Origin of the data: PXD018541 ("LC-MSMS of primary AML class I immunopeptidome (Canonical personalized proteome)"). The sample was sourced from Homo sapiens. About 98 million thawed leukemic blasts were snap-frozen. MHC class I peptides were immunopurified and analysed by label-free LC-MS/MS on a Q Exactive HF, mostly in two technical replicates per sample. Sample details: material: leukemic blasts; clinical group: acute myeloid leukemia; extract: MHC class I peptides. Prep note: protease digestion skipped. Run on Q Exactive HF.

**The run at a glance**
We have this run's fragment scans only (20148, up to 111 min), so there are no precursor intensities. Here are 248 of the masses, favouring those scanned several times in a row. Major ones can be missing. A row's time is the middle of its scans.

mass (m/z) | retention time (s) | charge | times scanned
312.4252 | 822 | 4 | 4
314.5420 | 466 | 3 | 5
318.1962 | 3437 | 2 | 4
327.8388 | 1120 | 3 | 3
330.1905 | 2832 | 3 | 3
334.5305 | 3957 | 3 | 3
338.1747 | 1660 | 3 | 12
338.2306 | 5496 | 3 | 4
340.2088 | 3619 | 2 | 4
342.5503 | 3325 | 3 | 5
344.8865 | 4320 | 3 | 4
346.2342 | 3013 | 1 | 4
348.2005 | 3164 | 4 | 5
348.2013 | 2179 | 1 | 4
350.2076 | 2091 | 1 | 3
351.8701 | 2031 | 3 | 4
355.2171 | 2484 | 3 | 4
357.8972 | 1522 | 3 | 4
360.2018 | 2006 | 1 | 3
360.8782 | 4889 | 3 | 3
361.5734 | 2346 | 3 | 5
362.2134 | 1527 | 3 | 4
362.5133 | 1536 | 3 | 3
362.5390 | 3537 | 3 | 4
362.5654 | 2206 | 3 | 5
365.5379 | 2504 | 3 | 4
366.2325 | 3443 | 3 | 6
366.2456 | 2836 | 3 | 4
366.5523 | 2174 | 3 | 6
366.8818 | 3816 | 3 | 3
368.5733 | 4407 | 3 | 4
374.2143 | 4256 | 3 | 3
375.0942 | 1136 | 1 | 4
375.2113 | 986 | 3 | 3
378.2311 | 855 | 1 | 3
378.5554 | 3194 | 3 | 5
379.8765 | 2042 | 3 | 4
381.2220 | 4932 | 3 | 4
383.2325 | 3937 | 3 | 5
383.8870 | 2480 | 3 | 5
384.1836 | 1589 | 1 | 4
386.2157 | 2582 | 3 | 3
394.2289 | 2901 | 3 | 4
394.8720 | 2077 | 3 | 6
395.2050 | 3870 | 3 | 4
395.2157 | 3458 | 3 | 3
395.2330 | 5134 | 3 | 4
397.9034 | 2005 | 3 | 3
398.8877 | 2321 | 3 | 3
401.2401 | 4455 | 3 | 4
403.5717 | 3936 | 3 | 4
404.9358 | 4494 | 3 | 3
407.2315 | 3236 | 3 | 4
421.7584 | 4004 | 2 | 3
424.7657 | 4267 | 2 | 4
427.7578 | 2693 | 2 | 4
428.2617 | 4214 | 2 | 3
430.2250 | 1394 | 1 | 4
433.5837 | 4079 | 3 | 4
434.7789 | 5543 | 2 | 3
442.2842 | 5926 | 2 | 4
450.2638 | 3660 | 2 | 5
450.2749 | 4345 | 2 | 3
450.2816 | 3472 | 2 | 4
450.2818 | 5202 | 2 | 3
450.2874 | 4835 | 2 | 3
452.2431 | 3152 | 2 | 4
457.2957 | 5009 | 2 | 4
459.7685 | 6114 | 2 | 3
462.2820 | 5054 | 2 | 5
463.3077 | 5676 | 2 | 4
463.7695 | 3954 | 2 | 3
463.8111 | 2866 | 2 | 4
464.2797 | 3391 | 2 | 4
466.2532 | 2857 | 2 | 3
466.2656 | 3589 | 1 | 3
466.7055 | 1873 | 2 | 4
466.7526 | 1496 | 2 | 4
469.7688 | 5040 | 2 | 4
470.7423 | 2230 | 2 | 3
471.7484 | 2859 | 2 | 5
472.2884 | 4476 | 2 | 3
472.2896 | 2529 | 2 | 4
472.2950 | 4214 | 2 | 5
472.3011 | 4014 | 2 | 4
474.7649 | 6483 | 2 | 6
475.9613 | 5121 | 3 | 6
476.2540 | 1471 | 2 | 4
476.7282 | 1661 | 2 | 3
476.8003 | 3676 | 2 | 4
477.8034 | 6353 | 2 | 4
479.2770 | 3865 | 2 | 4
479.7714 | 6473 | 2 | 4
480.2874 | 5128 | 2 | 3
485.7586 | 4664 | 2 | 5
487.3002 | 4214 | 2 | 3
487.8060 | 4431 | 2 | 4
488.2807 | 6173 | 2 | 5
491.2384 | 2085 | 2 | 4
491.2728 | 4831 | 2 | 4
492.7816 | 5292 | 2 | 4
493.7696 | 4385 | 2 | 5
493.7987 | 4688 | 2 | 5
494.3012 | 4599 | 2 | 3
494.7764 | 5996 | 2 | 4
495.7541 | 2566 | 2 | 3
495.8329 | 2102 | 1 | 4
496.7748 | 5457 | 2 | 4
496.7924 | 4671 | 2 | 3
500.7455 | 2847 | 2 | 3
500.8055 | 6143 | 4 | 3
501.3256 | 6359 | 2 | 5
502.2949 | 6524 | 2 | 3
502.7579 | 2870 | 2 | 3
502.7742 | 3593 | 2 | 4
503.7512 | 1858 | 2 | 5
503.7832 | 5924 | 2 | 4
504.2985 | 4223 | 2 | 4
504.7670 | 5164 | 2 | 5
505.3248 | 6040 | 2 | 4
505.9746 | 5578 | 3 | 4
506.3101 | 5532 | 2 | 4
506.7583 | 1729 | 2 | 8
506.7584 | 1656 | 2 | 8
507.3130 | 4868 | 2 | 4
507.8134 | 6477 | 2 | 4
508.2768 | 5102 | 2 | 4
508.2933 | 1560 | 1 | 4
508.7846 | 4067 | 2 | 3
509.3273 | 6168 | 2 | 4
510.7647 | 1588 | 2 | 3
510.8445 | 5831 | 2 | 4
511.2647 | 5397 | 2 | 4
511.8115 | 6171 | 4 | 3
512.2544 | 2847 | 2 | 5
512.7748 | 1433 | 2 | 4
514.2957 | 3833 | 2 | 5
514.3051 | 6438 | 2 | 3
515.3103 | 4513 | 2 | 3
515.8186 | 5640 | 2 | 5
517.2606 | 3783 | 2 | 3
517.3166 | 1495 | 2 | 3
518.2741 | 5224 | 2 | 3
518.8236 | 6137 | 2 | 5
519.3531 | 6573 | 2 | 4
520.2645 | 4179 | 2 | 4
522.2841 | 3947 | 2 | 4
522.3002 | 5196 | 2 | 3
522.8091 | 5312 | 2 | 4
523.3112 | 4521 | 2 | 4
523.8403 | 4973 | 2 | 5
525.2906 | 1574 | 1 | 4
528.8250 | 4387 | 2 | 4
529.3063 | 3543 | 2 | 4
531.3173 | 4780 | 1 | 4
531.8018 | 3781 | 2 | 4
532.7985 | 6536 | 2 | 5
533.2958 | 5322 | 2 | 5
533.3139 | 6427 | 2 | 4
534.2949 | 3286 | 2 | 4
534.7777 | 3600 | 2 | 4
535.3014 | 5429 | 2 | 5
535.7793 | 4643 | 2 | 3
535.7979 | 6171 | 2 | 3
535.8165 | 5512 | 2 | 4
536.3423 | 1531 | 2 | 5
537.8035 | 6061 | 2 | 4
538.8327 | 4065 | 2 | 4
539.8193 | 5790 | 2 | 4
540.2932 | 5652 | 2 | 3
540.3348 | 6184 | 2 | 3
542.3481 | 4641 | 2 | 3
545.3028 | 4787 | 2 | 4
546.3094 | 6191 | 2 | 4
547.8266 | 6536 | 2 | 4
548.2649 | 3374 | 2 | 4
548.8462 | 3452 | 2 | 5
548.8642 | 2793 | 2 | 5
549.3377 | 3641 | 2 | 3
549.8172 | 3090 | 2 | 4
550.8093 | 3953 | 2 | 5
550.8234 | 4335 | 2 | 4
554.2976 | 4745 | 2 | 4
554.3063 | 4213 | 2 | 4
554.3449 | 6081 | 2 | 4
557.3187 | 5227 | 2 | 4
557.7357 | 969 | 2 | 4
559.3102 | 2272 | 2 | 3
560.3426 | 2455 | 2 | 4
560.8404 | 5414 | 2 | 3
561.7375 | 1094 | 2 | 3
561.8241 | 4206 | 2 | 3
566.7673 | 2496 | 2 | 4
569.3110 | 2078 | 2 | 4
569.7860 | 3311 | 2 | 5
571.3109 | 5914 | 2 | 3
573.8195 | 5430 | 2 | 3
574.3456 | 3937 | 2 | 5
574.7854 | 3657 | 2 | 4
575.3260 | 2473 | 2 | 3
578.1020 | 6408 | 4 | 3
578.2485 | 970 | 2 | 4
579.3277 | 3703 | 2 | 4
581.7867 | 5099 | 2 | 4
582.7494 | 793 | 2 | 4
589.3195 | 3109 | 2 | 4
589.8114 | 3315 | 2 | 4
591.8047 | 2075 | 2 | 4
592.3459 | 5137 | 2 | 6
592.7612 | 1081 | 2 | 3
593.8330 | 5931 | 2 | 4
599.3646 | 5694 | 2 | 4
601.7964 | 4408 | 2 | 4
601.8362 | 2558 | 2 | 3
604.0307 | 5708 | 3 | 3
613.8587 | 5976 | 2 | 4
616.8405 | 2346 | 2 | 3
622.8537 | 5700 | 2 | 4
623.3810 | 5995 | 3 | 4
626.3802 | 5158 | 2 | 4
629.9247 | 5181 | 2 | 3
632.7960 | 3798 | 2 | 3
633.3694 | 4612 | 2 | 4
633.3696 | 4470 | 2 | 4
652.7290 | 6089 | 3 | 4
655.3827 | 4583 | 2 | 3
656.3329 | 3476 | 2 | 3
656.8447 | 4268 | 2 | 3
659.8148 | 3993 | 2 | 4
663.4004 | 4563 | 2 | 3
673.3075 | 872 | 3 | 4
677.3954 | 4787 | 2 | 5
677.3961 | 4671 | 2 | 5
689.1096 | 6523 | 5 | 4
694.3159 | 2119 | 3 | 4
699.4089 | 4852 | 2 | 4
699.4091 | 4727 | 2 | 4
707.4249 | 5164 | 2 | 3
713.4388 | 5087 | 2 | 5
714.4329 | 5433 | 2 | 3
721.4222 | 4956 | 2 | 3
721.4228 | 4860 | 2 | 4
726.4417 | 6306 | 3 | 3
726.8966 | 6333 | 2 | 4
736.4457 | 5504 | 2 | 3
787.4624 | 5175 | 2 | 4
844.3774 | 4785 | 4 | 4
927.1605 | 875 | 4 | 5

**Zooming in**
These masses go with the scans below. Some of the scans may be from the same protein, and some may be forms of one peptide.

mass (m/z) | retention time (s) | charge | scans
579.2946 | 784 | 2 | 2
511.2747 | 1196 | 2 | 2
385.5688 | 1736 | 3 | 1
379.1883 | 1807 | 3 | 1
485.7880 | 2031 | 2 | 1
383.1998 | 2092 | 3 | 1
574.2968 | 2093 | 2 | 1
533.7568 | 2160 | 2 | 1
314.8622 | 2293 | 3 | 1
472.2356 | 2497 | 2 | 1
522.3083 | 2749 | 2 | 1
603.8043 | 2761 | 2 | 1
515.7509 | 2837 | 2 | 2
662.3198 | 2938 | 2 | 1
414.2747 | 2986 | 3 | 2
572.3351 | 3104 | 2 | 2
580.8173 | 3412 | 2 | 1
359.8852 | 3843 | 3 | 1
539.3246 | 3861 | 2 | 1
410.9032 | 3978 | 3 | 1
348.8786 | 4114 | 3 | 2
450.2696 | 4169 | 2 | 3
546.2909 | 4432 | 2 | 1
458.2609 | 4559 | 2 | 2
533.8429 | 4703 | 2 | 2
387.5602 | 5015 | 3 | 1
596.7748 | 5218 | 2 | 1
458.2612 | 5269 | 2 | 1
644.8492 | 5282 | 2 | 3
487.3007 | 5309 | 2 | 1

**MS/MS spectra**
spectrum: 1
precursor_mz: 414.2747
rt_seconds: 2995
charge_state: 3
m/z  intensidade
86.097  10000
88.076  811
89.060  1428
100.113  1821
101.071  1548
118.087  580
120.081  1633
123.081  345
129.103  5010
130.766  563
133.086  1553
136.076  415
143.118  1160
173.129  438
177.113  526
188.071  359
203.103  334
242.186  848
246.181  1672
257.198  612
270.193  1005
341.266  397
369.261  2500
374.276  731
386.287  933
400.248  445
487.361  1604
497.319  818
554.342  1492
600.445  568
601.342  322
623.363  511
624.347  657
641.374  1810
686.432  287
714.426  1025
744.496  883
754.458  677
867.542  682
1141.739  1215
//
Annotation: 118.09 (y1 +V) | 246.18 (y2 +K) | 374.28 (y3 +K) | 487.36 (y4 +L) | 600.45 (y5 +I) | 744.50 (y7 +GS) | 270.19 (b2 +RL) | 369.26 (b3 +V) | 497.32 (b4 +Q) | 554.34 (b5 +G) | 641.37 (b6 +S) | 754.46 (b7 +I) | 867.54 (b8 +L) | 623.36 (b6-H2O) | 624.35 (b6-NH3) | 341.27 (a3) | 242.19 (internal-LK) | 257.20 (internal-KK) | 86.10 (L/I immonium) | 101.07 (Q immonium)
Peptide call: RLVQGSILKKV
Assignment confidence: 99%
Protein: Proliferating cell nuclear antigen (PCNA, P12004)

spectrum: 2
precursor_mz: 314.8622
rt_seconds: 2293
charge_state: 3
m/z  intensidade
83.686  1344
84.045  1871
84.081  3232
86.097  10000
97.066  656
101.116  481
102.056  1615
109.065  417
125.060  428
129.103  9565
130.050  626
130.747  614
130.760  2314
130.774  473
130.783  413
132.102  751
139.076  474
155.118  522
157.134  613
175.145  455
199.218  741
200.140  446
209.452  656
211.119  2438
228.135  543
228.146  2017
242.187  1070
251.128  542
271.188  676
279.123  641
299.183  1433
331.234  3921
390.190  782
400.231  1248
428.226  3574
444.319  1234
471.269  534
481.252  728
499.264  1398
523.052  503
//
Annotation: 132.10 (y1 +L) | 331.23 (y3 +KA) | 444.32 (y4 +I) | 228.15 (b2 +AR) | 299.18 (b3 +A) | 428.23 (b4 +E) | 499.26 (b5 +A) | 211.12 (b2-NH3) | 481.25 (b5-H2O) | 271.19 (a3) | 400.23 (a4) | 471.27 (a5) | 200.14 (internal-KA) | 242.19 (internal-IK) | 84.05 (E-H2O immonium) | 84.08 (K-NH3 immonium) | 86.10 (L/I immonium) | 102.06 (E immonium)
Peptide call: ARAEAIKAL
Assignment confidence: 99%
Protein: Large ribosomal subunit protein eL29 (RPL29, P47914)

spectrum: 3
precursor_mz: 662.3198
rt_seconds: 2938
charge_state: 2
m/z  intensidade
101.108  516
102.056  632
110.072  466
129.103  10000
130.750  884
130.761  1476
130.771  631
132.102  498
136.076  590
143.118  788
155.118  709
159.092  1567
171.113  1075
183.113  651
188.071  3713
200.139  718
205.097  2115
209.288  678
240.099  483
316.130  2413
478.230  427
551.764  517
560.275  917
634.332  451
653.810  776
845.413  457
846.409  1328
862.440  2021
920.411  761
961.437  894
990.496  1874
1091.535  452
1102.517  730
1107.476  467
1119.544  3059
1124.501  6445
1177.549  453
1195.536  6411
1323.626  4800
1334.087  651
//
Annotation: 205.10 (y1 +W) | 846.41 (y6) | 961.44 (y7 +D) | 1124.50 (y8 +Y) | 1195.54 (y9 +A) | 200.14 (b2 +KA) | 478.23 (b4 +YD) | 634.33 (b5 +R) | 862.44 (b7 +VE) | 990.50 (b8 +Q) | 1119.54 (b9 +E) | 560.28 (b9++) | 316.13 (y2-H2O) | 1107.48 (y8-NH3) | 183.11 (b2-NH3) | 845.41 (b7-NH3) | 1102.52 (b9-NH3) | 551.76 (b9-NH3++) | 101.11 (a1) | 653.81 (prec-NH3++) | 1323.63 (prec) | 102.06 (E immonium) | 136.08 (Y immonium) | 159.09 (W immonium)
Peptide call: KAYDRVEQEW
Assignment confidence: 99%
Protein: Dual specificity tyrosine-phosphorylation-regulated kinase 1A (DYRK1A, Q13627)

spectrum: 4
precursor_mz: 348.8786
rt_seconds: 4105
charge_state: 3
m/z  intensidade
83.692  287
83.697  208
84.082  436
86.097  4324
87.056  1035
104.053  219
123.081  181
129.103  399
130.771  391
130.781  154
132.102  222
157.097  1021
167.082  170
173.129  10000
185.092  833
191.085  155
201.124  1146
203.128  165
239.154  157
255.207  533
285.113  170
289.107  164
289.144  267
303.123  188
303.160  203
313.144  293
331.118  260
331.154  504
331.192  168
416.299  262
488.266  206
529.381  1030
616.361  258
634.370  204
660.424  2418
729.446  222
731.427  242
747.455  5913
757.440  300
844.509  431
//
Annotation: 132.10 (y1 +I) | 416.30 (y3 +RK) | 529.38 (y4 +I) | 660.42 (y5 +M) | 747.46 (y6 +S) | 844.51 (y7 +P) | 201.12 (b2 +SL) | 729.45 (y6-H2O) | 173.13 (a2) | 157.10 (internal-PS-CO) | 167.08 (internal-PS-H2O) | 185.09 (internal-PS) | 488.27 (internal-SMIR) | 84.08 (K-NH3 immonium) | 86.10 (L/I immonium) | 104.05 (M immonium)
Peptide call: SLPSMIRKI
Assignment confidence: 99%
Protein: Telomere-associated protein RIF1 (RIF1, Q5UIP0)

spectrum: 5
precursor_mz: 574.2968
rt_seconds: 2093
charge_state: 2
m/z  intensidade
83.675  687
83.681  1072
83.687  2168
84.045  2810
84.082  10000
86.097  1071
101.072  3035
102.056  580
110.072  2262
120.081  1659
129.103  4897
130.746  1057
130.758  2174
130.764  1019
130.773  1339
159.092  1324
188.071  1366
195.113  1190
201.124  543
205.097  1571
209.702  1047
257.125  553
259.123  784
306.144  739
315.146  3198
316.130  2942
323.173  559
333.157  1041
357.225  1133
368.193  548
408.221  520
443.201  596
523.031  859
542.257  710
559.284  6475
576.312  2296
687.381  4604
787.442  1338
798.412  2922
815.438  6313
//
Annotation: 205.10 (y1 +W) | 333.16 (y2 +Q) | 357.23 (b3 +RSI) | 559.28 (b5 +SD) | 687.38 (b6 +K) | 815.44 (b7 +Q) | 408.22 (b7++) | 315.15 (y2-H2O) | 316.13 (y2-NH3) | 443.20 (y3-H2O) | 542.26 (b5-NH3) | 798.41 (b7-NH3) | 787.44 (a7) | 84.05 (Q-NH3 immonium) | 84.08 (K-NH3 immonium) | 86.10 (L/I immonium) | 101.07 (Q immonium) | 159.09 (W immonium)
Peptide call: RSISDKQQW
Assignment confidence: 99%
Protein: Dynamin-like GTPase OPA1, mitochondrial (OPA1, O60313)

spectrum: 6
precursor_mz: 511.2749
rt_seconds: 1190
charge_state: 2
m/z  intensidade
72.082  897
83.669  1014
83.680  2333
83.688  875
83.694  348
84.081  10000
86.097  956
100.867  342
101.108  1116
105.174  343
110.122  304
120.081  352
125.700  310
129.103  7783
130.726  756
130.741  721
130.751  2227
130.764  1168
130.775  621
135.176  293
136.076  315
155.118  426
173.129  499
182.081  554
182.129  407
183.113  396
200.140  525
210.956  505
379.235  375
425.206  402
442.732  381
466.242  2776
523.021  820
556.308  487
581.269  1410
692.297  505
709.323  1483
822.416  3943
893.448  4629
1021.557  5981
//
Annotation: 182.08 (y1 +Y) | 466.24 (y4 +GRA) | 581.27 (y5 +D) | 709.32 (y6 +Q) | 822.42 (y7 +L) | 893.45 (y8 +A) | 200.14 (b2 +KA) | 556.31 (b5 +LQD) | 692.30 (y6-NH3) | 182.13 (b2-H2O) | 183.11 (b2-NH3) | 101.11 (a1) | 84.08 (K-NH3 immonium) | 86.10 (L/I immonium) | 136.08 (Y immonium)
Peptide call: KALQDGRAY
Assignment confidence: 99%
Protein: CCR4-NOT transcription complex subunit 1 (CNOT1, A5YKK6)

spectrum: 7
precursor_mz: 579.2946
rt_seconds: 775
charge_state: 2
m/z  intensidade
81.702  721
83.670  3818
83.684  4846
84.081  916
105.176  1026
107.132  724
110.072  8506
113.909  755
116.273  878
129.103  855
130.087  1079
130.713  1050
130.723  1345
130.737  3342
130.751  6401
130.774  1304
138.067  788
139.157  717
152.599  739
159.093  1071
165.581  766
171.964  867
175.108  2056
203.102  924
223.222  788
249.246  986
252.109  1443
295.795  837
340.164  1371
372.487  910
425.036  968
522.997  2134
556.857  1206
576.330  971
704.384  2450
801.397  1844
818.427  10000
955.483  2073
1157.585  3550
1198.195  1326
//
Annotation: 576.33 (y4) | 704.38 (y5 +Q) | 818.43 (y6 +N) | 955.48 (y7 +H) | 203.10 (b2 +TT) | 340.16 (b3 +H) | 801.40 (y6-NH3) | 175.11 (a2) | 1157.59 (prec) | 84.08 (K-NH3 immonium) | 110.07 (H immonium) | 159.09 (W immonium)
Peptide call: TTHNQSRKW
Assignment confidence: 99%
Protein: Large ribosomal subunit protein eL29 (RPL29, P47914)

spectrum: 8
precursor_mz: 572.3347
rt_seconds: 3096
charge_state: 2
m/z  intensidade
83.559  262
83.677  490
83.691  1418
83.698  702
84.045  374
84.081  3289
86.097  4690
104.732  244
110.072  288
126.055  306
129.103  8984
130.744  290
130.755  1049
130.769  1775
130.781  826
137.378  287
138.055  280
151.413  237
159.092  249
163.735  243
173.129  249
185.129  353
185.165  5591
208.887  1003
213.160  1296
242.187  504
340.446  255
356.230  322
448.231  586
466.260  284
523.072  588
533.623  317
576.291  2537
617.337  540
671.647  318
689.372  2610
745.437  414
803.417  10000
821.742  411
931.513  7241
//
Annotation: 448.23 (y3 +SRW) | 576.29 (y4 +Q) | 689.37 (y5 +L) | 803.42 (y6 +N) | 931.51 (y7 +K) | 466.26 (y7++) | 213.16 (b2 +VI) | 185.17 (a2) | 242.19 (internal-IK) | 356.23 (internal-IKN) | 84.05 (Q-NH3 immonium) | 84.08 (K-NH3 immonium) | 86.10 (L/I immonium) | 159.09 (W immonium)
Peptide call: VIKNLQSRW
Assignment confidence: 99%
Protein: Telomere-associated protein RIF1 (RIF1, Q5UIP0)

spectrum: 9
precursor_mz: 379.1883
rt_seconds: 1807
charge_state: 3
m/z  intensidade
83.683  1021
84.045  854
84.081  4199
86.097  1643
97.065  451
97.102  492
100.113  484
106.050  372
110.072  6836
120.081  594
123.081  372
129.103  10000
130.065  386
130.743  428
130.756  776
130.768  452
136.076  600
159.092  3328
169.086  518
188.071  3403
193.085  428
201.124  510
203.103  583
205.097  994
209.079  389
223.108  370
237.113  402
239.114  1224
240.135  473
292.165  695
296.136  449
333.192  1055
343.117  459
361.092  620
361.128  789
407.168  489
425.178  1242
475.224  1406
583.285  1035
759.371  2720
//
Annotation: 205.10 (y1 +W) | 333.19 (y2 +K) | 583.29 (y4 +SY) | 239.11 (b2 +HT) | 296.14 (b3 +G) | 425.18 (b4 +E) | 407.17 (b4-H2O) | 84.05 (E-H2O immonium) | 84.08 (K-NH3 immonium) | 110.07 (H immonium) | 136.08 (Y immonium) | 159.09 (W immonium)
Peptide call: HTGEKSYKW
Assignment confidence: 99%
Protein: Zinc finger protein 100 (ZNF100, Q8IYN0)

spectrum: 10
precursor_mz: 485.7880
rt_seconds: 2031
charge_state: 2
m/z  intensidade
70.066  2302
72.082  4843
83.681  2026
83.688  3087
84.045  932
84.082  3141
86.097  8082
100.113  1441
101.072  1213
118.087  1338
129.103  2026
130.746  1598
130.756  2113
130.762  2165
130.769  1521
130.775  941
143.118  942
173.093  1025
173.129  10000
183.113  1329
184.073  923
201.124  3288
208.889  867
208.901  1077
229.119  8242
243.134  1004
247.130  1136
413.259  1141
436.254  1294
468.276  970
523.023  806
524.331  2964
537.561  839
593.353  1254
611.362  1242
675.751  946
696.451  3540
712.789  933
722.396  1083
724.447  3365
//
Annotation: 118.09 (y1 +V) | 247.13 (y2 +E) | 524.33 (b5) | 611.36 (b6 +S) | 724.45 (b7 +I) | 229.12 (y2-H2O) | 593.35 (b6-H2O) | 696.45 (a7) | 70.07 (P immonium) | 72.08 (V immonium) | 84.05 (E-H2O immonium) | 84.08 (K-NH3 immonium) | 86.10 (L/I immonium)
Peptide call: ARAPKSIEV
Assignment confidence: 99%
Protein: ATPase WRNIP1 (WRNIP1, Q96S55)

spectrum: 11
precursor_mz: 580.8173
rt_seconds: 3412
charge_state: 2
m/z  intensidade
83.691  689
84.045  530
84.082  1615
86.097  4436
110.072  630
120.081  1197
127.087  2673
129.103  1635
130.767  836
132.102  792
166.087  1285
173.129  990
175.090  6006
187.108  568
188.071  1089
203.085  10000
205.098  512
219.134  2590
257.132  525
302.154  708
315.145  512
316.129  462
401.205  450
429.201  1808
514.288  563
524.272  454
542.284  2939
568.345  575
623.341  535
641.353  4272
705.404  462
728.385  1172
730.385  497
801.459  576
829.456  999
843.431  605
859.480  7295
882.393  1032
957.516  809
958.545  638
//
Annotation: 132.10 (y1 +I) | 219.13 (y2 +S) | 568.35 (y5 +HIV) | 705.40 (y6 +H) | 859.48 (y8 +PG) | 958.55 (y9 +V) | 203.09 (b2 +AM) | 302.15 (b3 +V) | 843.43 (b8) | 175.09 (a2) | 187.11 (internal-VS) | 429.20 (internal-PGHH) | 542.28 (internal-PGHHI) | 641.35 (internal-PGHHIV) | 86.10 (L/I immonium) | 110.07 (H immonium)
Peptide call: AMVPGHHIVSI
Assignment confidence: 99%
Protein: N-alpha-acetyltransferase 38, NatC auxiliary subunit (NAA38, Q9BRA0)

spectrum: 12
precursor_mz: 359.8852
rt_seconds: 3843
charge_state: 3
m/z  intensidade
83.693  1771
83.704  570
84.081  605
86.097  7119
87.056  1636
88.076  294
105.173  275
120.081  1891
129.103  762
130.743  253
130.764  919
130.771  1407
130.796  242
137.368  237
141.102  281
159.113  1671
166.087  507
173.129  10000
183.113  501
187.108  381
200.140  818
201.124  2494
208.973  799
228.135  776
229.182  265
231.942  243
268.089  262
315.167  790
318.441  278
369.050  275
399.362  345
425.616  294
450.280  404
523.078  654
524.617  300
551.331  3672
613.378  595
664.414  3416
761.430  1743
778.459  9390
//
Annotation: 166.09 (y1 +F) | 450.28 (y3 +RK) | 551.33 (y4 +T) | 664.41 (y5 +L) | 778.46 (y6 +N) | 187.11 (b2 +VS) | 761.43 (y6-NH3) | 159.11 (a2) | 173.13 (internal-SL-CO) | 183.11 (internal-SL-H2O) | 200.14 (internal-LN-CO) | 201.12 (internal-SL) | 228.14 (internal-LN) | 315.17 (internal-SLN) | 84.08 (K-NH3 immonium) | 86.10 (L/I immonium) | 87.06 (N immonium) | 120.08 (F immonium)
Peptide call: VSLNLTRKF
Assignment confidence: 99%
Protein: Dual specificity tyrosine-phosphorylation-regulated kinase 1A (DYRK1A, Q13627)

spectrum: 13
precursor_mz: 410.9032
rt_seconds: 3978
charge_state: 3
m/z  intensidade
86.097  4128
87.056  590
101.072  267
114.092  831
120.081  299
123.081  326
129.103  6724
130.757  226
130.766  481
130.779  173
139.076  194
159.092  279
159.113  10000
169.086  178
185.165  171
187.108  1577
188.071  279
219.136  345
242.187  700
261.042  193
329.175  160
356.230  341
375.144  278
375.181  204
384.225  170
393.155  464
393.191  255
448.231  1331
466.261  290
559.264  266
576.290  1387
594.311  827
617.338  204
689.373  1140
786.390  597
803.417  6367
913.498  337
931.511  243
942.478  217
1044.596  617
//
Against scan 8, the neutral mass is about 87.03 Da heavier. Shared peaks include scan 8's y3, y4, y5, y6, y7 and y7++.
Annotation: 448.23 (y3 +SRW) | 576.29 (y4 +Q) | 689.37 (y5 +L) | 803.42 (y6 +N) | 931.51 (y7 +K) | 466.26 (y7++) | 1044.60 (y8 +I) | 187.11 (b2 +SV) | 559.26 (y4-NH3) | 786.39 (y6-NH3) | 913.50 (y7-H2O) | 159.11 (a2) | 242.19 (internal-IK) | 356.23 (internal-IKN) | 86.10 (L/I immonium) | 87.06 (N immonium) | 101.07 (Q immonium) | 159.09 (W immonium)
Peptide call: SVIKNLQSRW
Assignment confidence: 99%
Protein: Telomere-associated protein RIF1 (RIF1, Q5UIP0)

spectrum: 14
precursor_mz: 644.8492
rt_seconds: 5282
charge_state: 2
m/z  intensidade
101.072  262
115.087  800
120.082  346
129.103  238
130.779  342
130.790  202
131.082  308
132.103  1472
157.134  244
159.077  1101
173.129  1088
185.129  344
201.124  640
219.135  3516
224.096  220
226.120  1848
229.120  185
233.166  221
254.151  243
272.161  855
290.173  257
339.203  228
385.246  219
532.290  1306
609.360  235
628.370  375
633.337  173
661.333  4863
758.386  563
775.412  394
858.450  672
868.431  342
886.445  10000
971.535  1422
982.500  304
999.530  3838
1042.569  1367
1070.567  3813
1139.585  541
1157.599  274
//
Annotation: 132.10 (y1 +L) | 219.14 (y2 +S) | 290.17 (y3 +A) | 628.37 (y6 +PQL) | 532.29 (b4) | 661.33 (b5 +E) | 758.39 (b6 +P) | 886.45 (b7 +Q) | 999.53 (b8 +L) | 1070.57 (b9 +A) | 1157.60 (b10 +S) | 201.12 (y2-H2O) | 272.16 (y3-H2O) | 385.25 (y4-H2O) | 868.43 (b7-H2O) | 982.50 (b8-NH3) | 1139.59 (b10-H2O) | 633.34 (a5) | 858.45 (a7) | 971.54 (a8) | 1042.57 (a9) | 131.08 (internal-AS-CO) | 157.13 (internal-LA-CO) | 159.08 (internal-AS) | 185.13 (internal-LA) | 226.12 (internal-PQ) | 339.20 (internal-PQL) | 101.07 (Q immonium) | 120.08 (F immonium)
Peptide call: RLFDEPQLASL
Assignment confidence: 99%
Protein: BTB/POZ domain-containing protein 2 (BTBD2, Q9BX70) (or a close relative)

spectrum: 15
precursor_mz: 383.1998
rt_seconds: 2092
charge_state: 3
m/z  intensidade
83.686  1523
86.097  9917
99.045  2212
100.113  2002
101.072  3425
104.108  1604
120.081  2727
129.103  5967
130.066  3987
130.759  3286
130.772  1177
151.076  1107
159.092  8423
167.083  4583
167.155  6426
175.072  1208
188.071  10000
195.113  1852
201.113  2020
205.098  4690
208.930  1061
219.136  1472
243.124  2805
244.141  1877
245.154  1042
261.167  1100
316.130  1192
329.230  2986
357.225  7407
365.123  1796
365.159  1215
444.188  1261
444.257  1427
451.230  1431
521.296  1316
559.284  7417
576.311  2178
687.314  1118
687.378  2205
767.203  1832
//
The same neutral mass as scan 5, at another charge and at about the same time. The peaks in common include that scan's b3, b5, b6 and y1.
Annotation: 205.10 (y1 +W) | 244.14 (b2 +RS) | 357.23 (b3 +I) | 444.26 (b4 +S) | 559.28 (b5 +D) | 687.38 (b6 +K) | 316.13 (y2-NH3) | 444.19 (y3-NH3) | 687.31 (y5-NH3) | 329.23 (a3) | 86.10 (L/I immonium) | 101.07 (Q immonium) | 159.09 (W immonium)
Peptide call: RSISDKQQW
Assignment confidence: 99%
Protein: Dynamin-like GTPase OPA1, mitochondrial (OPA1, O60313)

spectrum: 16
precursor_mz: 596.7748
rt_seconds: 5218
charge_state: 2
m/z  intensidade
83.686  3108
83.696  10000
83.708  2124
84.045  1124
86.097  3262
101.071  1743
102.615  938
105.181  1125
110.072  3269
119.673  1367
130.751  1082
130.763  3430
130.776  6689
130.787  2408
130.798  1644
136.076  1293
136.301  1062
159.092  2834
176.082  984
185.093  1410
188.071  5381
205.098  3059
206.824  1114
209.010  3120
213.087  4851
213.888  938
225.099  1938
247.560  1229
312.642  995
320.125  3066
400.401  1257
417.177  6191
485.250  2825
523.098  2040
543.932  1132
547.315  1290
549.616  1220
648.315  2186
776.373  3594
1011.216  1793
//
Annotation: 205.10 (y1 +W) | 320.13 (y2 +D) | 417.18 (y3 +P) | 225.10 (b2 +HS) | 485.25 (b4 +FL) | 648.32 (b5 +Y) | 776.37 (b6 +Q) | 84.05 (Q-NH3 immonium) | 86.10 (L/I immonium) | 101.07 (Q immonium) | 110.07 (H immonium) | 136.08 (Y immonium) | 159.09 (W immonium)
Peptide call: HSFLYQPDW
Assignment confidence: 99%
Protein: Squalene synthase (FDFT1, P37268)

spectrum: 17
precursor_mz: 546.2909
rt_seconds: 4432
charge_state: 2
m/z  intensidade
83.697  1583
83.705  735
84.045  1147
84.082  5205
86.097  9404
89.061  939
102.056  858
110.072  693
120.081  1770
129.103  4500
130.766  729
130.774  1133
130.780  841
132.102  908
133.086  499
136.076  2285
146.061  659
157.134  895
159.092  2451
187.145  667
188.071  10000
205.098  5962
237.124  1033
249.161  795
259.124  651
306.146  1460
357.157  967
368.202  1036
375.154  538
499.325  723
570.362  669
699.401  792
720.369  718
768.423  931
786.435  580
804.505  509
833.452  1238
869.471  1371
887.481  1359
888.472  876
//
Annotation: 205.10 (y1 +W) | 306.15 (y2 +T) | 499.33 (b5) | 570.36 (b6 +A) | 699.40 (b7 +E) | 786.44 (b8 +S) | 887.48 (b9 +T) | 768.42 (b8-H2O) | 869.47 (b9-H2O) | 84.05 (E-H2O immonium) | 84.08 (K-NH3 immonium) | 86.10 (L/I immonium) | 102.06 (E immonium) | 159.09 (W immonium)
Peptide call: KSGLLAESTW
Assignment confidence: 99%
Protein: AT-rich interactive domain-containing protein 1A (ARID1A, O14497) (or a close relative)

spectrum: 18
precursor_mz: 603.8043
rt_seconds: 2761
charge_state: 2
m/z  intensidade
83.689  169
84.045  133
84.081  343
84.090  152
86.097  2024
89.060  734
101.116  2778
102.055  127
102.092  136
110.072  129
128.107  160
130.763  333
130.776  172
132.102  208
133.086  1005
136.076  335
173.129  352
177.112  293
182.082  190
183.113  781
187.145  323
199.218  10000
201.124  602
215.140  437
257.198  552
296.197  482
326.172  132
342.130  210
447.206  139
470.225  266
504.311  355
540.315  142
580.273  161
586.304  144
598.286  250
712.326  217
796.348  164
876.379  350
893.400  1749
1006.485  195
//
Annotation: 182.08 (y1 +Y) | 796.35 (y6) | 893.40 (y7 +P) | 447.21 (y7++) | 1006.49 (y8 +L) | 201.12 (b2 +VT) | 876.38 (y7-NH3) | 183.11 (b2-H2O) | 296.20 (b3-H2O) | 173.13 (a2) | 326.17 (internal-LPD) | 342.13 (internal-PDE) | 470.23 (internal-PDEK) | 598.29 (internal-PDEKQ) | 712.33 (internal-PDEKQN) | 84.05 (E-H2O immonium) | 84.08 (K-NH3 immonium) | 86.10 (L/I immonium) | 102.06 (E immonium) | 136.08 (Y immonium)
Peptide call: VTLPDEKQNY
Assignment confidence: 90%
Protein: ATP-dependent RNA helicase DDX1 (DDX1, Q92499)

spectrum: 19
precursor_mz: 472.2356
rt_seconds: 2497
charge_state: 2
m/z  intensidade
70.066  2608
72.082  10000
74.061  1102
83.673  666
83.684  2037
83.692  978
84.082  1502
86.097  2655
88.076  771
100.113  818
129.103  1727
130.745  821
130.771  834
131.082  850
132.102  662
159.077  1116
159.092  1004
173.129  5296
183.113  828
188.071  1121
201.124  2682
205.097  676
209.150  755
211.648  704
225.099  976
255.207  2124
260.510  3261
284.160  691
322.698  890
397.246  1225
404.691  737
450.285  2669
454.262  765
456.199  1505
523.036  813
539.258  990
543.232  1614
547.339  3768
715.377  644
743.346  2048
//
Annotation: 205.10 (y1 +W) | 456.20 (y3 +HN) | 543.23 (y4 +S) | 743.35 (y6 +TV) | 201.12 (b2 +VT) | 183.11 (b2-H2O) | 284.16 (b3-H2O) | 173.13 (a2) | 72.08 (V immonium) | 74.06 (T immonium) | 159.09 (W immonium)
Peptide call: VTTVSHNW
Assignment confidence: 99%
Protein: E3 ubiquitin-protein ligase RNF182 (RNF182, Q8N6D2)

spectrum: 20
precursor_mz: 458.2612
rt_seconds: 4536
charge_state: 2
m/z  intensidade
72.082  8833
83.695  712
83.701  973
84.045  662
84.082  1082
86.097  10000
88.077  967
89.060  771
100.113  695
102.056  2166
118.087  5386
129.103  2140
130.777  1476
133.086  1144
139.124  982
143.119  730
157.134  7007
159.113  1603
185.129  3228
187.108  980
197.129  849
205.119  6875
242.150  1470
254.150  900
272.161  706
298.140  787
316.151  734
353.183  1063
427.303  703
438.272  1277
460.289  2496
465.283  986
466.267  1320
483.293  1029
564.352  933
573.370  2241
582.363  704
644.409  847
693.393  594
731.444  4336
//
Annotation: 118.09 (y1 +V) | 205.12 (y2 +S) | 242.15 (b2 +QL) | 483.29 (b5 +AGL) | 582.36 (b6 +V) | 187.11 (y2-H2O) | 316.15 (y3-H2O) | 353.18 (b4-NH3) | 465.28 (b5-H2O) | 466.27 (b5-NH3) | 564.35 (b6-H2O) | 693.39 (b7-H2O) | 72.08 (V immonium) | 84.05 (E-H2O immonium) | 86.10 (L/I immonium) | 102.06 (E immonium)
Peptide call: QLAGLVESV
Assignment confidence: 99%
Protein: E3 ubiquitin-protein ligase TRIM58 (TRIM58, Q8NG06)
Looks chimeric with: ALSALTARL/2 at m/z 458.28, with 185.13 (b2) | 272.16 (b3) | 460.29 (y4) | 573.37 (y5) | 644.41 (y6) | 731.44 (y7)

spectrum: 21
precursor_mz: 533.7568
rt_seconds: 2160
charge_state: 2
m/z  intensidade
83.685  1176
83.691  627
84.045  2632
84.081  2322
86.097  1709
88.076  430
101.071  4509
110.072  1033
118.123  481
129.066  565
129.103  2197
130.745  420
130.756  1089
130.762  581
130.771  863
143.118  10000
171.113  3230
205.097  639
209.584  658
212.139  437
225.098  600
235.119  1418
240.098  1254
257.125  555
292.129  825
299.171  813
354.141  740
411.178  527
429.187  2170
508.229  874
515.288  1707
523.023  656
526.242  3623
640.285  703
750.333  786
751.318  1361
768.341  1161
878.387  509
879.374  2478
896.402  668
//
Annotation: 205.10 (y1 +W) | 292.13 (y2 +S) | 429.19 (y3 +H) | 526.24 (y4 +P) | 640.29 (y5 +N) | 768.34 (y6 +Q) | 896.40 (y7 +Q) | 171.11 (b2 +AV) | 299.17 (b3 +Q) | 411.18 (y3-H2O) | 508.23 (y4-H2O) | 750.33 (y6-H2O) | 751.32 (y6-NH3) | 878.39 (y7-H2O) | 879.37 (y7-NH3) | 143.12 (a2) | 225.10 (internal-HS) | 235.12 (internal-PH) | 257.13 (internal-QQ) | 84.05 (Q-NH3 immonium) | 101.07 (Q immonium) | 110.07 (H immonium)
Peptide call: AVQQNPHSW
Assignment confidence: 99%
Protein: Tetratricopeptide repeat protein 33 (TTC33, Q6PID6)

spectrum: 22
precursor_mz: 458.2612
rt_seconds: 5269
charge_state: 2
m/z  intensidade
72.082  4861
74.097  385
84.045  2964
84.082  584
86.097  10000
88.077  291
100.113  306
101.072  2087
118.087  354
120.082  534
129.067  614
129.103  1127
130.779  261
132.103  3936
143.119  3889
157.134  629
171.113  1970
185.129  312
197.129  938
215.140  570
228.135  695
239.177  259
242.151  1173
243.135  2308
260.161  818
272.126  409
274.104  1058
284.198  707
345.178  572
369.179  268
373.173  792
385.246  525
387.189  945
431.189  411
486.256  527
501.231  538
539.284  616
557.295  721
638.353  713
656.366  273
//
Annotation: 132.10 (y1 +L) | 260.16 (y2 +Q) | 171.11 (b2 +GL) | 284.20 (b3 +L) | 385.25 (b4 +T) | 557.30 (b6 +GD) | 656.37 (b7 +V) | 242.15 (y2-H2O) | 243.14 (y2-NH3) | 539.28 (b6-H2O) | 638.35 (b7-H2O) | 143.12 (a2) | 197.13 (internal-LT-H2O) | 215.14 (internal-LT) | 228.14 (internal-VQ) | 272.13 (internal-GDV) | 274.10 (internal-TGD) | 373.17 (internal-TGDV) | 387.19 (internal-LTGD) | 72.08 (V immonium) | 84.05 (Q-NH3 immonium) | 86.10 (L/I immonium) | 101.07 (Q immonium)
Peptide call: GLLTGDVQL
Assignment confidence: 99%
Protein: Superkiller complex protein 2 (SKIC2, Q15477)

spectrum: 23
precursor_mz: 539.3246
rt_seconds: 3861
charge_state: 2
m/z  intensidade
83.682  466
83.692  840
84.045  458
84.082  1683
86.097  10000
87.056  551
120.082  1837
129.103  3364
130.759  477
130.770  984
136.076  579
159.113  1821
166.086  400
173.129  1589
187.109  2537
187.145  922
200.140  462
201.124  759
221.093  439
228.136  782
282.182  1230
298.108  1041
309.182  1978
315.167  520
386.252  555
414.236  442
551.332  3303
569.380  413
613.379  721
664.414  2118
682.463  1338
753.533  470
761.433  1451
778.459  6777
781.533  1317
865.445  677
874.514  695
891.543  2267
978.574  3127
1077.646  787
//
The same neutral mass as scan 12, at another charge and at about the same time. Recurring here: that scan's b2, y1, y4, y5 and y6.
Annotation: 166.09 (y1 +F) | 551.33 (y4 +TRK) | 664.41 (y5 +L) | 778.46 (y6 +N) | 891.54 (y7 +L) | 978.57 (y8 +S) | 187.11 (b2 +VS) | 414.24 (b4 +LN) | 761.43 (y6-NH3) | 874.51 (y7-NH3) | 282.18 (b3-H2O) | 159.11 (a2) | 1077.65 (prec) | 173.13 (internal-SL-CO) | 200.14 (internal-LN-CO) | 201.12 (internal-SL) | 228.14 (internal-LN) | 315.17 (internal-SLN) | 386.25 (internal-TRK) | 84.08 (K-NH3 immonium) | 86.10 (L/I immonium) | 87.06 (N immonium) | 120.08 (F immonium)
Peptide call: VSLNLTRKF
Assignment confidence: 99%
Protein: Dual specificity tyrosine-phosphorylation-regulated kinase 1A (DYRK1A, Q13627)

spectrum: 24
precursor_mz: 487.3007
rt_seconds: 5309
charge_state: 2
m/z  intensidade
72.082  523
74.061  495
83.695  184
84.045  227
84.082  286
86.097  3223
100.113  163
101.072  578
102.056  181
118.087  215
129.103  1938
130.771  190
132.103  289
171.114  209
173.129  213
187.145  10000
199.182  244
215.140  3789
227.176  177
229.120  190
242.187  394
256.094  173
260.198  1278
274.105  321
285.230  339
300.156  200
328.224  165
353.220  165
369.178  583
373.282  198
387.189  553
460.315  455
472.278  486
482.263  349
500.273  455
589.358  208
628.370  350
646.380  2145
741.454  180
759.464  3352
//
Annotation: 132.10 (y1 +L) | 260.20 (y2 +K) | 373.28 (y3 +L) | 460.32 (y4 +S) | 589.36 (y5 +E) | 646.38 (y6 +G) | 759.46 (y7 +L) | 215.14 (b2 +TL) | 328.22 (b3 +L) | 242.19 (y2-H2O) | 628.37 (y6-H2O) | 741.45 (y7-H2O) | 74.06 (a1) | 187.15 (a2) | 171.11 (internal-LG) | 199.18 (internal-LL-CO) | 227.18 (internal-LL) | 256.09 (internal-GES-H2O) | 274.11 (internal-GES) | 300.16 (internal-LGE) | 387.19 (internal-LGES) | 84.05 (E-H2O immonium) | 84.08 (K-NH3 immonium) | 86.10 (L/I immonium) | 102.06 (E immonium)
Peptide call: TLLGESLKL
Assignment confidence: 99%
Protein: TIP41-like protein (TIPRL, O75663)

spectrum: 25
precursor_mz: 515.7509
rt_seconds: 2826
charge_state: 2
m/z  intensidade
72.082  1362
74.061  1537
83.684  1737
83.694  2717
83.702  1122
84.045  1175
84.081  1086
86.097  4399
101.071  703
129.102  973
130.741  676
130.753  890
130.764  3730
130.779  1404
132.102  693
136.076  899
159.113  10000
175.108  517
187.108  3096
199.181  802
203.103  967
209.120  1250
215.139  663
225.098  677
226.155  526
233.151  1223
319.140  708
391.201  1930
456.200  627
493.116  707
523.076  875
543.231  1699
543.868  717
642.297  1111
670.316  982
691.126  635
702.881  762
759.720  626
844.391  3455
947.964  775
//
Annotation: 319.14 (y2 +NW) | 456.20 (y3 +H) | 543.23 (y4 +S) | 642.30 (y5 +V) | 844.39 (y7 +TT) | 187.11 (b2 +SV) | 159.11 (a2) | 72.08 (V immonium) | 74.06 (T immonium)
Peptide call: SVTTVSHNW
Assignment confidence: 99%
Protein: E3 ubiquitin-protein ligase RNF182 (RNF182, Q8N6D2)

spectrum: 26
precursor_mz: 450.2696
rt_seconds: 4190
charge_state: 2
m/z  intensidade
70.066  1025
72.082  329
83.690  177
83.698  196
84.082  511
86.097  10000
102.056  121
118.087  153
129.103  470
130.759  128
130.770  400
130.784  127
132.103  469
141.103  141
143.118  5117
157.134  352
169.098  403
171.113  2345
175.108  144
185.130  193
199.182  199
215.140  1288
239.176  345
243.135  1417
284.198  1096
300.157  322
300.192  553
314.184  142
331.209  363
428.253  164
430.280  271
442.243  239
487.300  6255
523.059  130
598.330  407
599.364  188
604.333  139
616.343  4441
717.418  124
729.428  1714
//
Annotation: 118.09 (y1 +V) | 175.11 (y2 +G) | 331.21 (y3 +R) | 430.28 (y4 +V) | 487.30 (y5 +G) | 616.34 (y6 +E) | 729.43 (y7 +L) | 171.11 (b2 +GL) | 284.20 (b3 +L) | 314.18 (y3-NH3) | 598.33 (y6-H2O) | 143.12 (a2) | 215.14 (internal-LE-CO) | 243.14 (internal-LE) | 300.16 (internal-LEG) | 442.24 (internal-EGVR) | 72.08 (V immonium) | 86.10 (L/I immonium) | 102.06 (E immonium)
Peptide call: GLLEGVRGV
Assignment confidence: 99%
Protein: E3 ubiquitin-protein ligase TRIM58 (TRIM58, Q8NG06)

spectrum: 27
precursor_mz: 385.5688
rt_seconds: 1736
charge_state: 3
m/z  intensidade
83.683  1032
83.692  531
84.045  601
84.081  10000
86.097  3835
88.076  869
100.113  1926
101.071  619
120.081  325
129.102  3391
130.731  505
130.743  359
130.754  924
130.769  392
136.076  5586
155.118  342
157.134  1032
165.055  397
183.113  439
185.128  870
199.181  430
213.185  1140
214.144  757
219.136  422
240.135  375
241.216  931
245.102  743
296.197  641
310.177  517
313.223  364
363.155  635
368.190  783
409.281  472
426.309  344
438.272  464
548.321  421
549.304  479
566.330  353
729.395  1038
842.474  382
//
Annotation: 310.18 (y2 +KY) | 438.27 (y3 +K) | 566.33 (y4 +Q) | 729.40 (y5 +Y) | 842.47 (y6 +I) | 313.22 (b3 +KAL) | 426.31 (b4 +I) | 548.32 (y4-H2O) | 549.30 (y4-NH3) | 183.11 (b2-NH3) | 296.20 (b3-NH3) | 409.28 (b4-NH3) | 84.05 (Q-NH3 immonium) | 84.08 (K-NH3 immonium) | 86.10 (L/I immonium) | 101.07 (Q immonium) | 136.08 (Y immonium)
Peptide call: KALIYQKKY
Assignment confidence: 99%
Protein: A-kinase anchor protein 9 (AKAP9, Q99996) (or a close relative)

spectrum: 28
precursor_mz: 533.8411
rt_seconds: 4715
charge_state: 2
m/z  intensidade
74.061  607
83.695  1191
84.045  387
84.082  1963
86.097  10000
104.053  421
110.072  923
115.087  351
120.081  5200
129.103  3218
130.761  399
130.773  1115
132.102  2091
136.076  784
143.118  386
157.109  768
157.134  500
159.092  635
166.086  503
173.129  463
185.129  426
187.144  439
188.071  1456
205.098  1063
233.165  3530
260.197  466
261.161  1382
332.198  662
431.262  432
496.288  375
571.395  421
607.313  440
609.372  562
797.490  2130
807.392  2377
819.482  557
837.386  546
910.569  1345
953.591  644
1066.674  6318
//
Annotation: 132.10 (y1 +L) | 571.40 (y5) | 797.49 (y7 +PE) | 910.57 (y8 +L) | 496.29 (b4) | 609.37 (b5 +L) | 332.20 (b6-NH3++) | 819.48 (b7-NH3) | 1066.67 (prec) | 84.05 (E-H2O immonium) | 86.10 (L/I immonium)
Peptide call: RLPELARVL
Assignment confidence: 99%
Protein: DNA replication factor Cdt1 (CDT1, Q9H211)

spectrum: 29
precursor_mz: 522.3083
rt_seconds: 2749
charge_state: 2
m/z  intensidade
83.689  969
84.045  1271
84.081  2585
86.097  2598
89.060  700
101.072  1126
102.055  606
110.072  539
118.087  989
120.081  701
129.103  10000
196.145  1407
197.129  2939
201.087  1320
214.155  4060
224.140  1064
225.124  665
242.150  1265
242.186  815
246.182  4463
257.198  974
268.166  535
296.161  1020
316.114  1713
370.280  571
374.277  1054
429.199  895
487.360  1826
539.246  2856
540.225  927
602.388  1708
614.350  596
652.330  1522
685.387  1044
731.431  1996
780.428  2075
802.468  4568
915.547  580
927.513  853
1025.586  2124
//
Annotation: 118.09 (y1 +V) | 246.18 (y2 +K) | 374.28 (y3 +K) | 487.36 (y4 +L) | 602.39 (y5 +D) | 731.43 (y6 +E) | 802.47 (y7 +A) | 915.55 (y8 +L) | 242.15 (b2 +QL) | 224.14 (b2-H2O) | 225.12 (b2-NH3) | 296.16 (b3-NH3) | 539.25 (b5-H2O) | 652.33 (b6-H2O) | 780.43 (b7-H2O) | 101.07 (a1) | 214.16 (a2) | 201.09 (internal-AE) | 242.19 (internal-LK) | 257.20 (internal-KK) | 316.11 (internal-AED) | 370.28 (internal-LKK) | 429.20 (internal-LAED) | 84.05 (E-H2O immonium) | 84.08 (K-NH3 immonium) | 86.10 (L/I immonium) | 102.06 (E immonium)
Peptide call: QLAEDLKKV
Assignment confidence: 99%
Protein: Dynamin-like GTPase OPA1, mitochondrial (OPA1, O60313)

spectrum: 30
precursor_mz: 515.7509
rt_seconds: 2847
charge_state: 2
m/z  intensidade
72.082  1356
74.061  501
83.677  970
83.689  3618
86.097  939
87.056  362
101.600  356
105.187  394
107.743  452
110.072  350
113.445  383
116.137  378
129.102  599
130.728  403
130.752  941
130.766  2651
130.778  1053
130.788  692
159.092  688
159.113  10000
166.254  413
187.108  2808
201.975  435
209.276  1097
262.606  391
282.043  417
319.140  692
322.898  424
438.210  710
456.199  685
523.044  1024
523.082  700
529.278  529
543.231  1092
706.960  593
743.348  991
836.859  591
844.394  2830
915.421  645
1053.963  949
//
The same precursor as scan 25 and at about the same time. Shared peaks include scan 25's b2, y2, y3, y4 and y7.
Annotation: 319.14 (y2 +NW) | 456.20 (y3 +H) | 543.23 (y4 +S) | 743.35 (y6 +TV) | 844.39 (y7 +T) | 187.11 (b2 +SV) | 159.11 (a2) | 438.21 (internal-VSHN) | 72.08 (V immonium) | 74.06 (T immonium) | 87.06 (N immonium) | 110.07 (H immonium) | 159.09 (W immonium)
Peptide call: SVTTVSHNW
Assignment confidence: 99%
Protein: E3 ubiquitin-protein ligase RNF182 (RNF182, Q8N6D2)

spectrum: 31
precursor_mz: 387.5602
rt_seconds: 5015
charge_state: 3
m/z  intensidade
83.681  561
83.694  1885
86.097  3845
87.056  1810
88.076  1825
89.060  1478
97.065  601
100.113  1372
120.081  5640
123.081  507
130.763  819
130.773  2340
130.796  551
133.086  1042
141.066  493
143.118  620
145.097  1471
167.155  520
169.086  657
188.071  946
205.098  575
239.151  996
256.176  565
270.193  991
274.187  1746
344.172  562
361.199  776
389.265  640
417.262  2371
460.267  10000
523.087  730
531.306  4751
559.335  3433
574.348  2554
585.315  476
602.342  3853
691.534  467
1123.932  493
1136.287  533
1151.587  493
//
Annotation: 205.10 (y1 +W) | 361.20 (y2 +R) | 460.27 (y3 +V) | 559.34 (y4 +V) | 270.19 (b2 +RL) | 417.26 (b3 +F) | 531.31 (b4 +N) | 602.34 (b5 +A) | 344.17 (y2-NH3) | 585.32 (b5-NH3) | 389.27 (a3) | 574.35 (a5) | 256.18 (internal-VR) | 86.10 (L/I immonium) | 87.06 (N immonium) | 120.08 (F immonium)
Peptide call: RLFNAVVRW
Assignment confidence: 99%
Protein: BTB/POZ domain-containing protein 2 (BTBD2, Q9BX70)

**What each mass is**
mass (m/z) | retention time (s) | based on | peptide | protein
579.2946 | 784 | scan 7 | TTHNQSRKW | RPL29
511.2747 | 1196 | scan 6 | KALQDGRAY | CNOT1
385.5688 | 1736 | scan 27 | KALIYQKKY | AKAP9 (or a close relative)
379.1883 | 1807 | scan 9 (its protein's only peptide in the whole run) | HTGEKSYKW | ZNF100 (rests on one peptide)
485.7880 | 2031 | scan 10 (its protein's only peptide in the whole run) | ARAPKSIEV | WRNIP1 (rests on one peptide)
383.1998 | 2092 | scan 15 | RSISDKQQW | OPA1
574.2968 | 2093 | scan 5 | RSISDKQQW | OPA1
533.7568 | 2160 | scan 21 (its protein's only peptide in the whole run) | AVQQNPHSW | TTC33 (rests on one peptide)
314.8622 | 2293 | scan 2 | ARAEAIKAL | RPL29
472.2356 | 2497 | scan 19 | VTTVSHNW | RNF182
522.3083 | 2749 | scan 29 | QLAEDLKKV | OPA1
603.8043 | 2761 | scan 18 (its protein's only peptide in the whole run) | VTLPDEKQNY | DDX1 (rests on one peptide)
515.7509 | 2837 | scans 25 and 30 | SVTTVSHNW | RNF182
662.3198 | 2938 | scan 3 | KAYDRVEQEW | DYRK1A
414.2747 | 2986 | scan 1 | RLVQGSILKKV | PCNA
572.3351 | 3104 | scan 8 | VIKNLQSRW | RIF1
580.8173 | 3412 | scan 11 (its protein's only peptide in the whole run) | AMVPGHHIVSI | NAA38 (rests on one peptide)
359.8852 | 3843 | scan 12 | VSLNLTRKF | DYRK1A
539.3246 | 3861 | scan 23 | VSLNLTRKF | DYRK1A
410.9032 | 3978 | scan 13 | SVIKNLQSRW | RIF1
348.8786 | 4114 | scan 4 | SLPSMIRKI | RIF1
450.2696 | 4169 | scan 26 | GLLEGVRGV | TRIM58
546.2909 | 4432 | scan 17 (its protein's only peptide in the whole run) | KSGLLAESTW | ARID1A (or a close relative) (rests on one peptide)
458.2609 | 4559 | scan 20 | QLAGLVESV | TRIM58
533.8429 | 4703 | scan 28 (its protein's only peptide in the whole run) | RLPELARVL | CDT1 (rests on one peptide)
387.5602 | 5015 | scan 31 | RLFNAVVRW | BTBD2
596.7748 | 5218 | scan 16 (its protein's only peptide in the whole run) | HSFLYQPDW | FDFT1 (rests on one peptide)
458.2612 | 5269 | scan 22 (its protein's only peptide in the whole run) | GLLTGDVQL | SKIC2 (rests on one peptide)
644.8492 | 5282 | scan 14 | RLFDEPQLASL | BTBD2 (or a close relative)
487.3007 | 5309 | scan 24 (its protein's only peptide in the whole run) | TLLGESLKL | TIPRL (rests on one peptide)

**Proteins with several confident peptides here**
- Scans 2 and 7: 2 peptides of Large ribosomal subunit protein eL29 (RPL29, P47914). These scans cover residues 8-16 and 67-75 of its 159 residues.
- Scans 3, 12 and 23: 2 peptides of Dual specificity tyrosine-phosphorylation-regulated kinase 1A (DYRK1A, Q13627). These scans cover residues 175-184 and 257-265 of its 763 residues.
- Scans 4, 8 and 13: 3 peptides of Telomere-associated protein RIF1 (RIF1, Q5UIP0). These scans cover residues 846-854 and 2454-2463 of its 2472 residues.
- Scans 5, 15 and 29: 2 peptides of Dynamin-like GTPase OPA1, mitochondrial (OPA1, O60313). These scans cover residues 733-741 and 934-942 of its 960 residues.
- Scans 14 and 31: 2 peptides of BTB/POZ domain-containing protein 2 (BTBD2, Q9BX70). These scans cover residues 230-240 and 281-289 of its 525 residues. 1 of the peptides could also come from a close relative.
- Scans 19, 25 and 30: 2 peptides of E3 ubiquitin-protein ligase RNF182 (RNF182, Q8N6D2). These scans cover residues 160-168 of its 247 residues.
- Scans 20 and 26: 2 peptides of E3 ubiquitin-protein ligase TRIM58 (TRIM58, Q8NG06). These scans cover residues 74-82 and 246-254 of its 486 residues.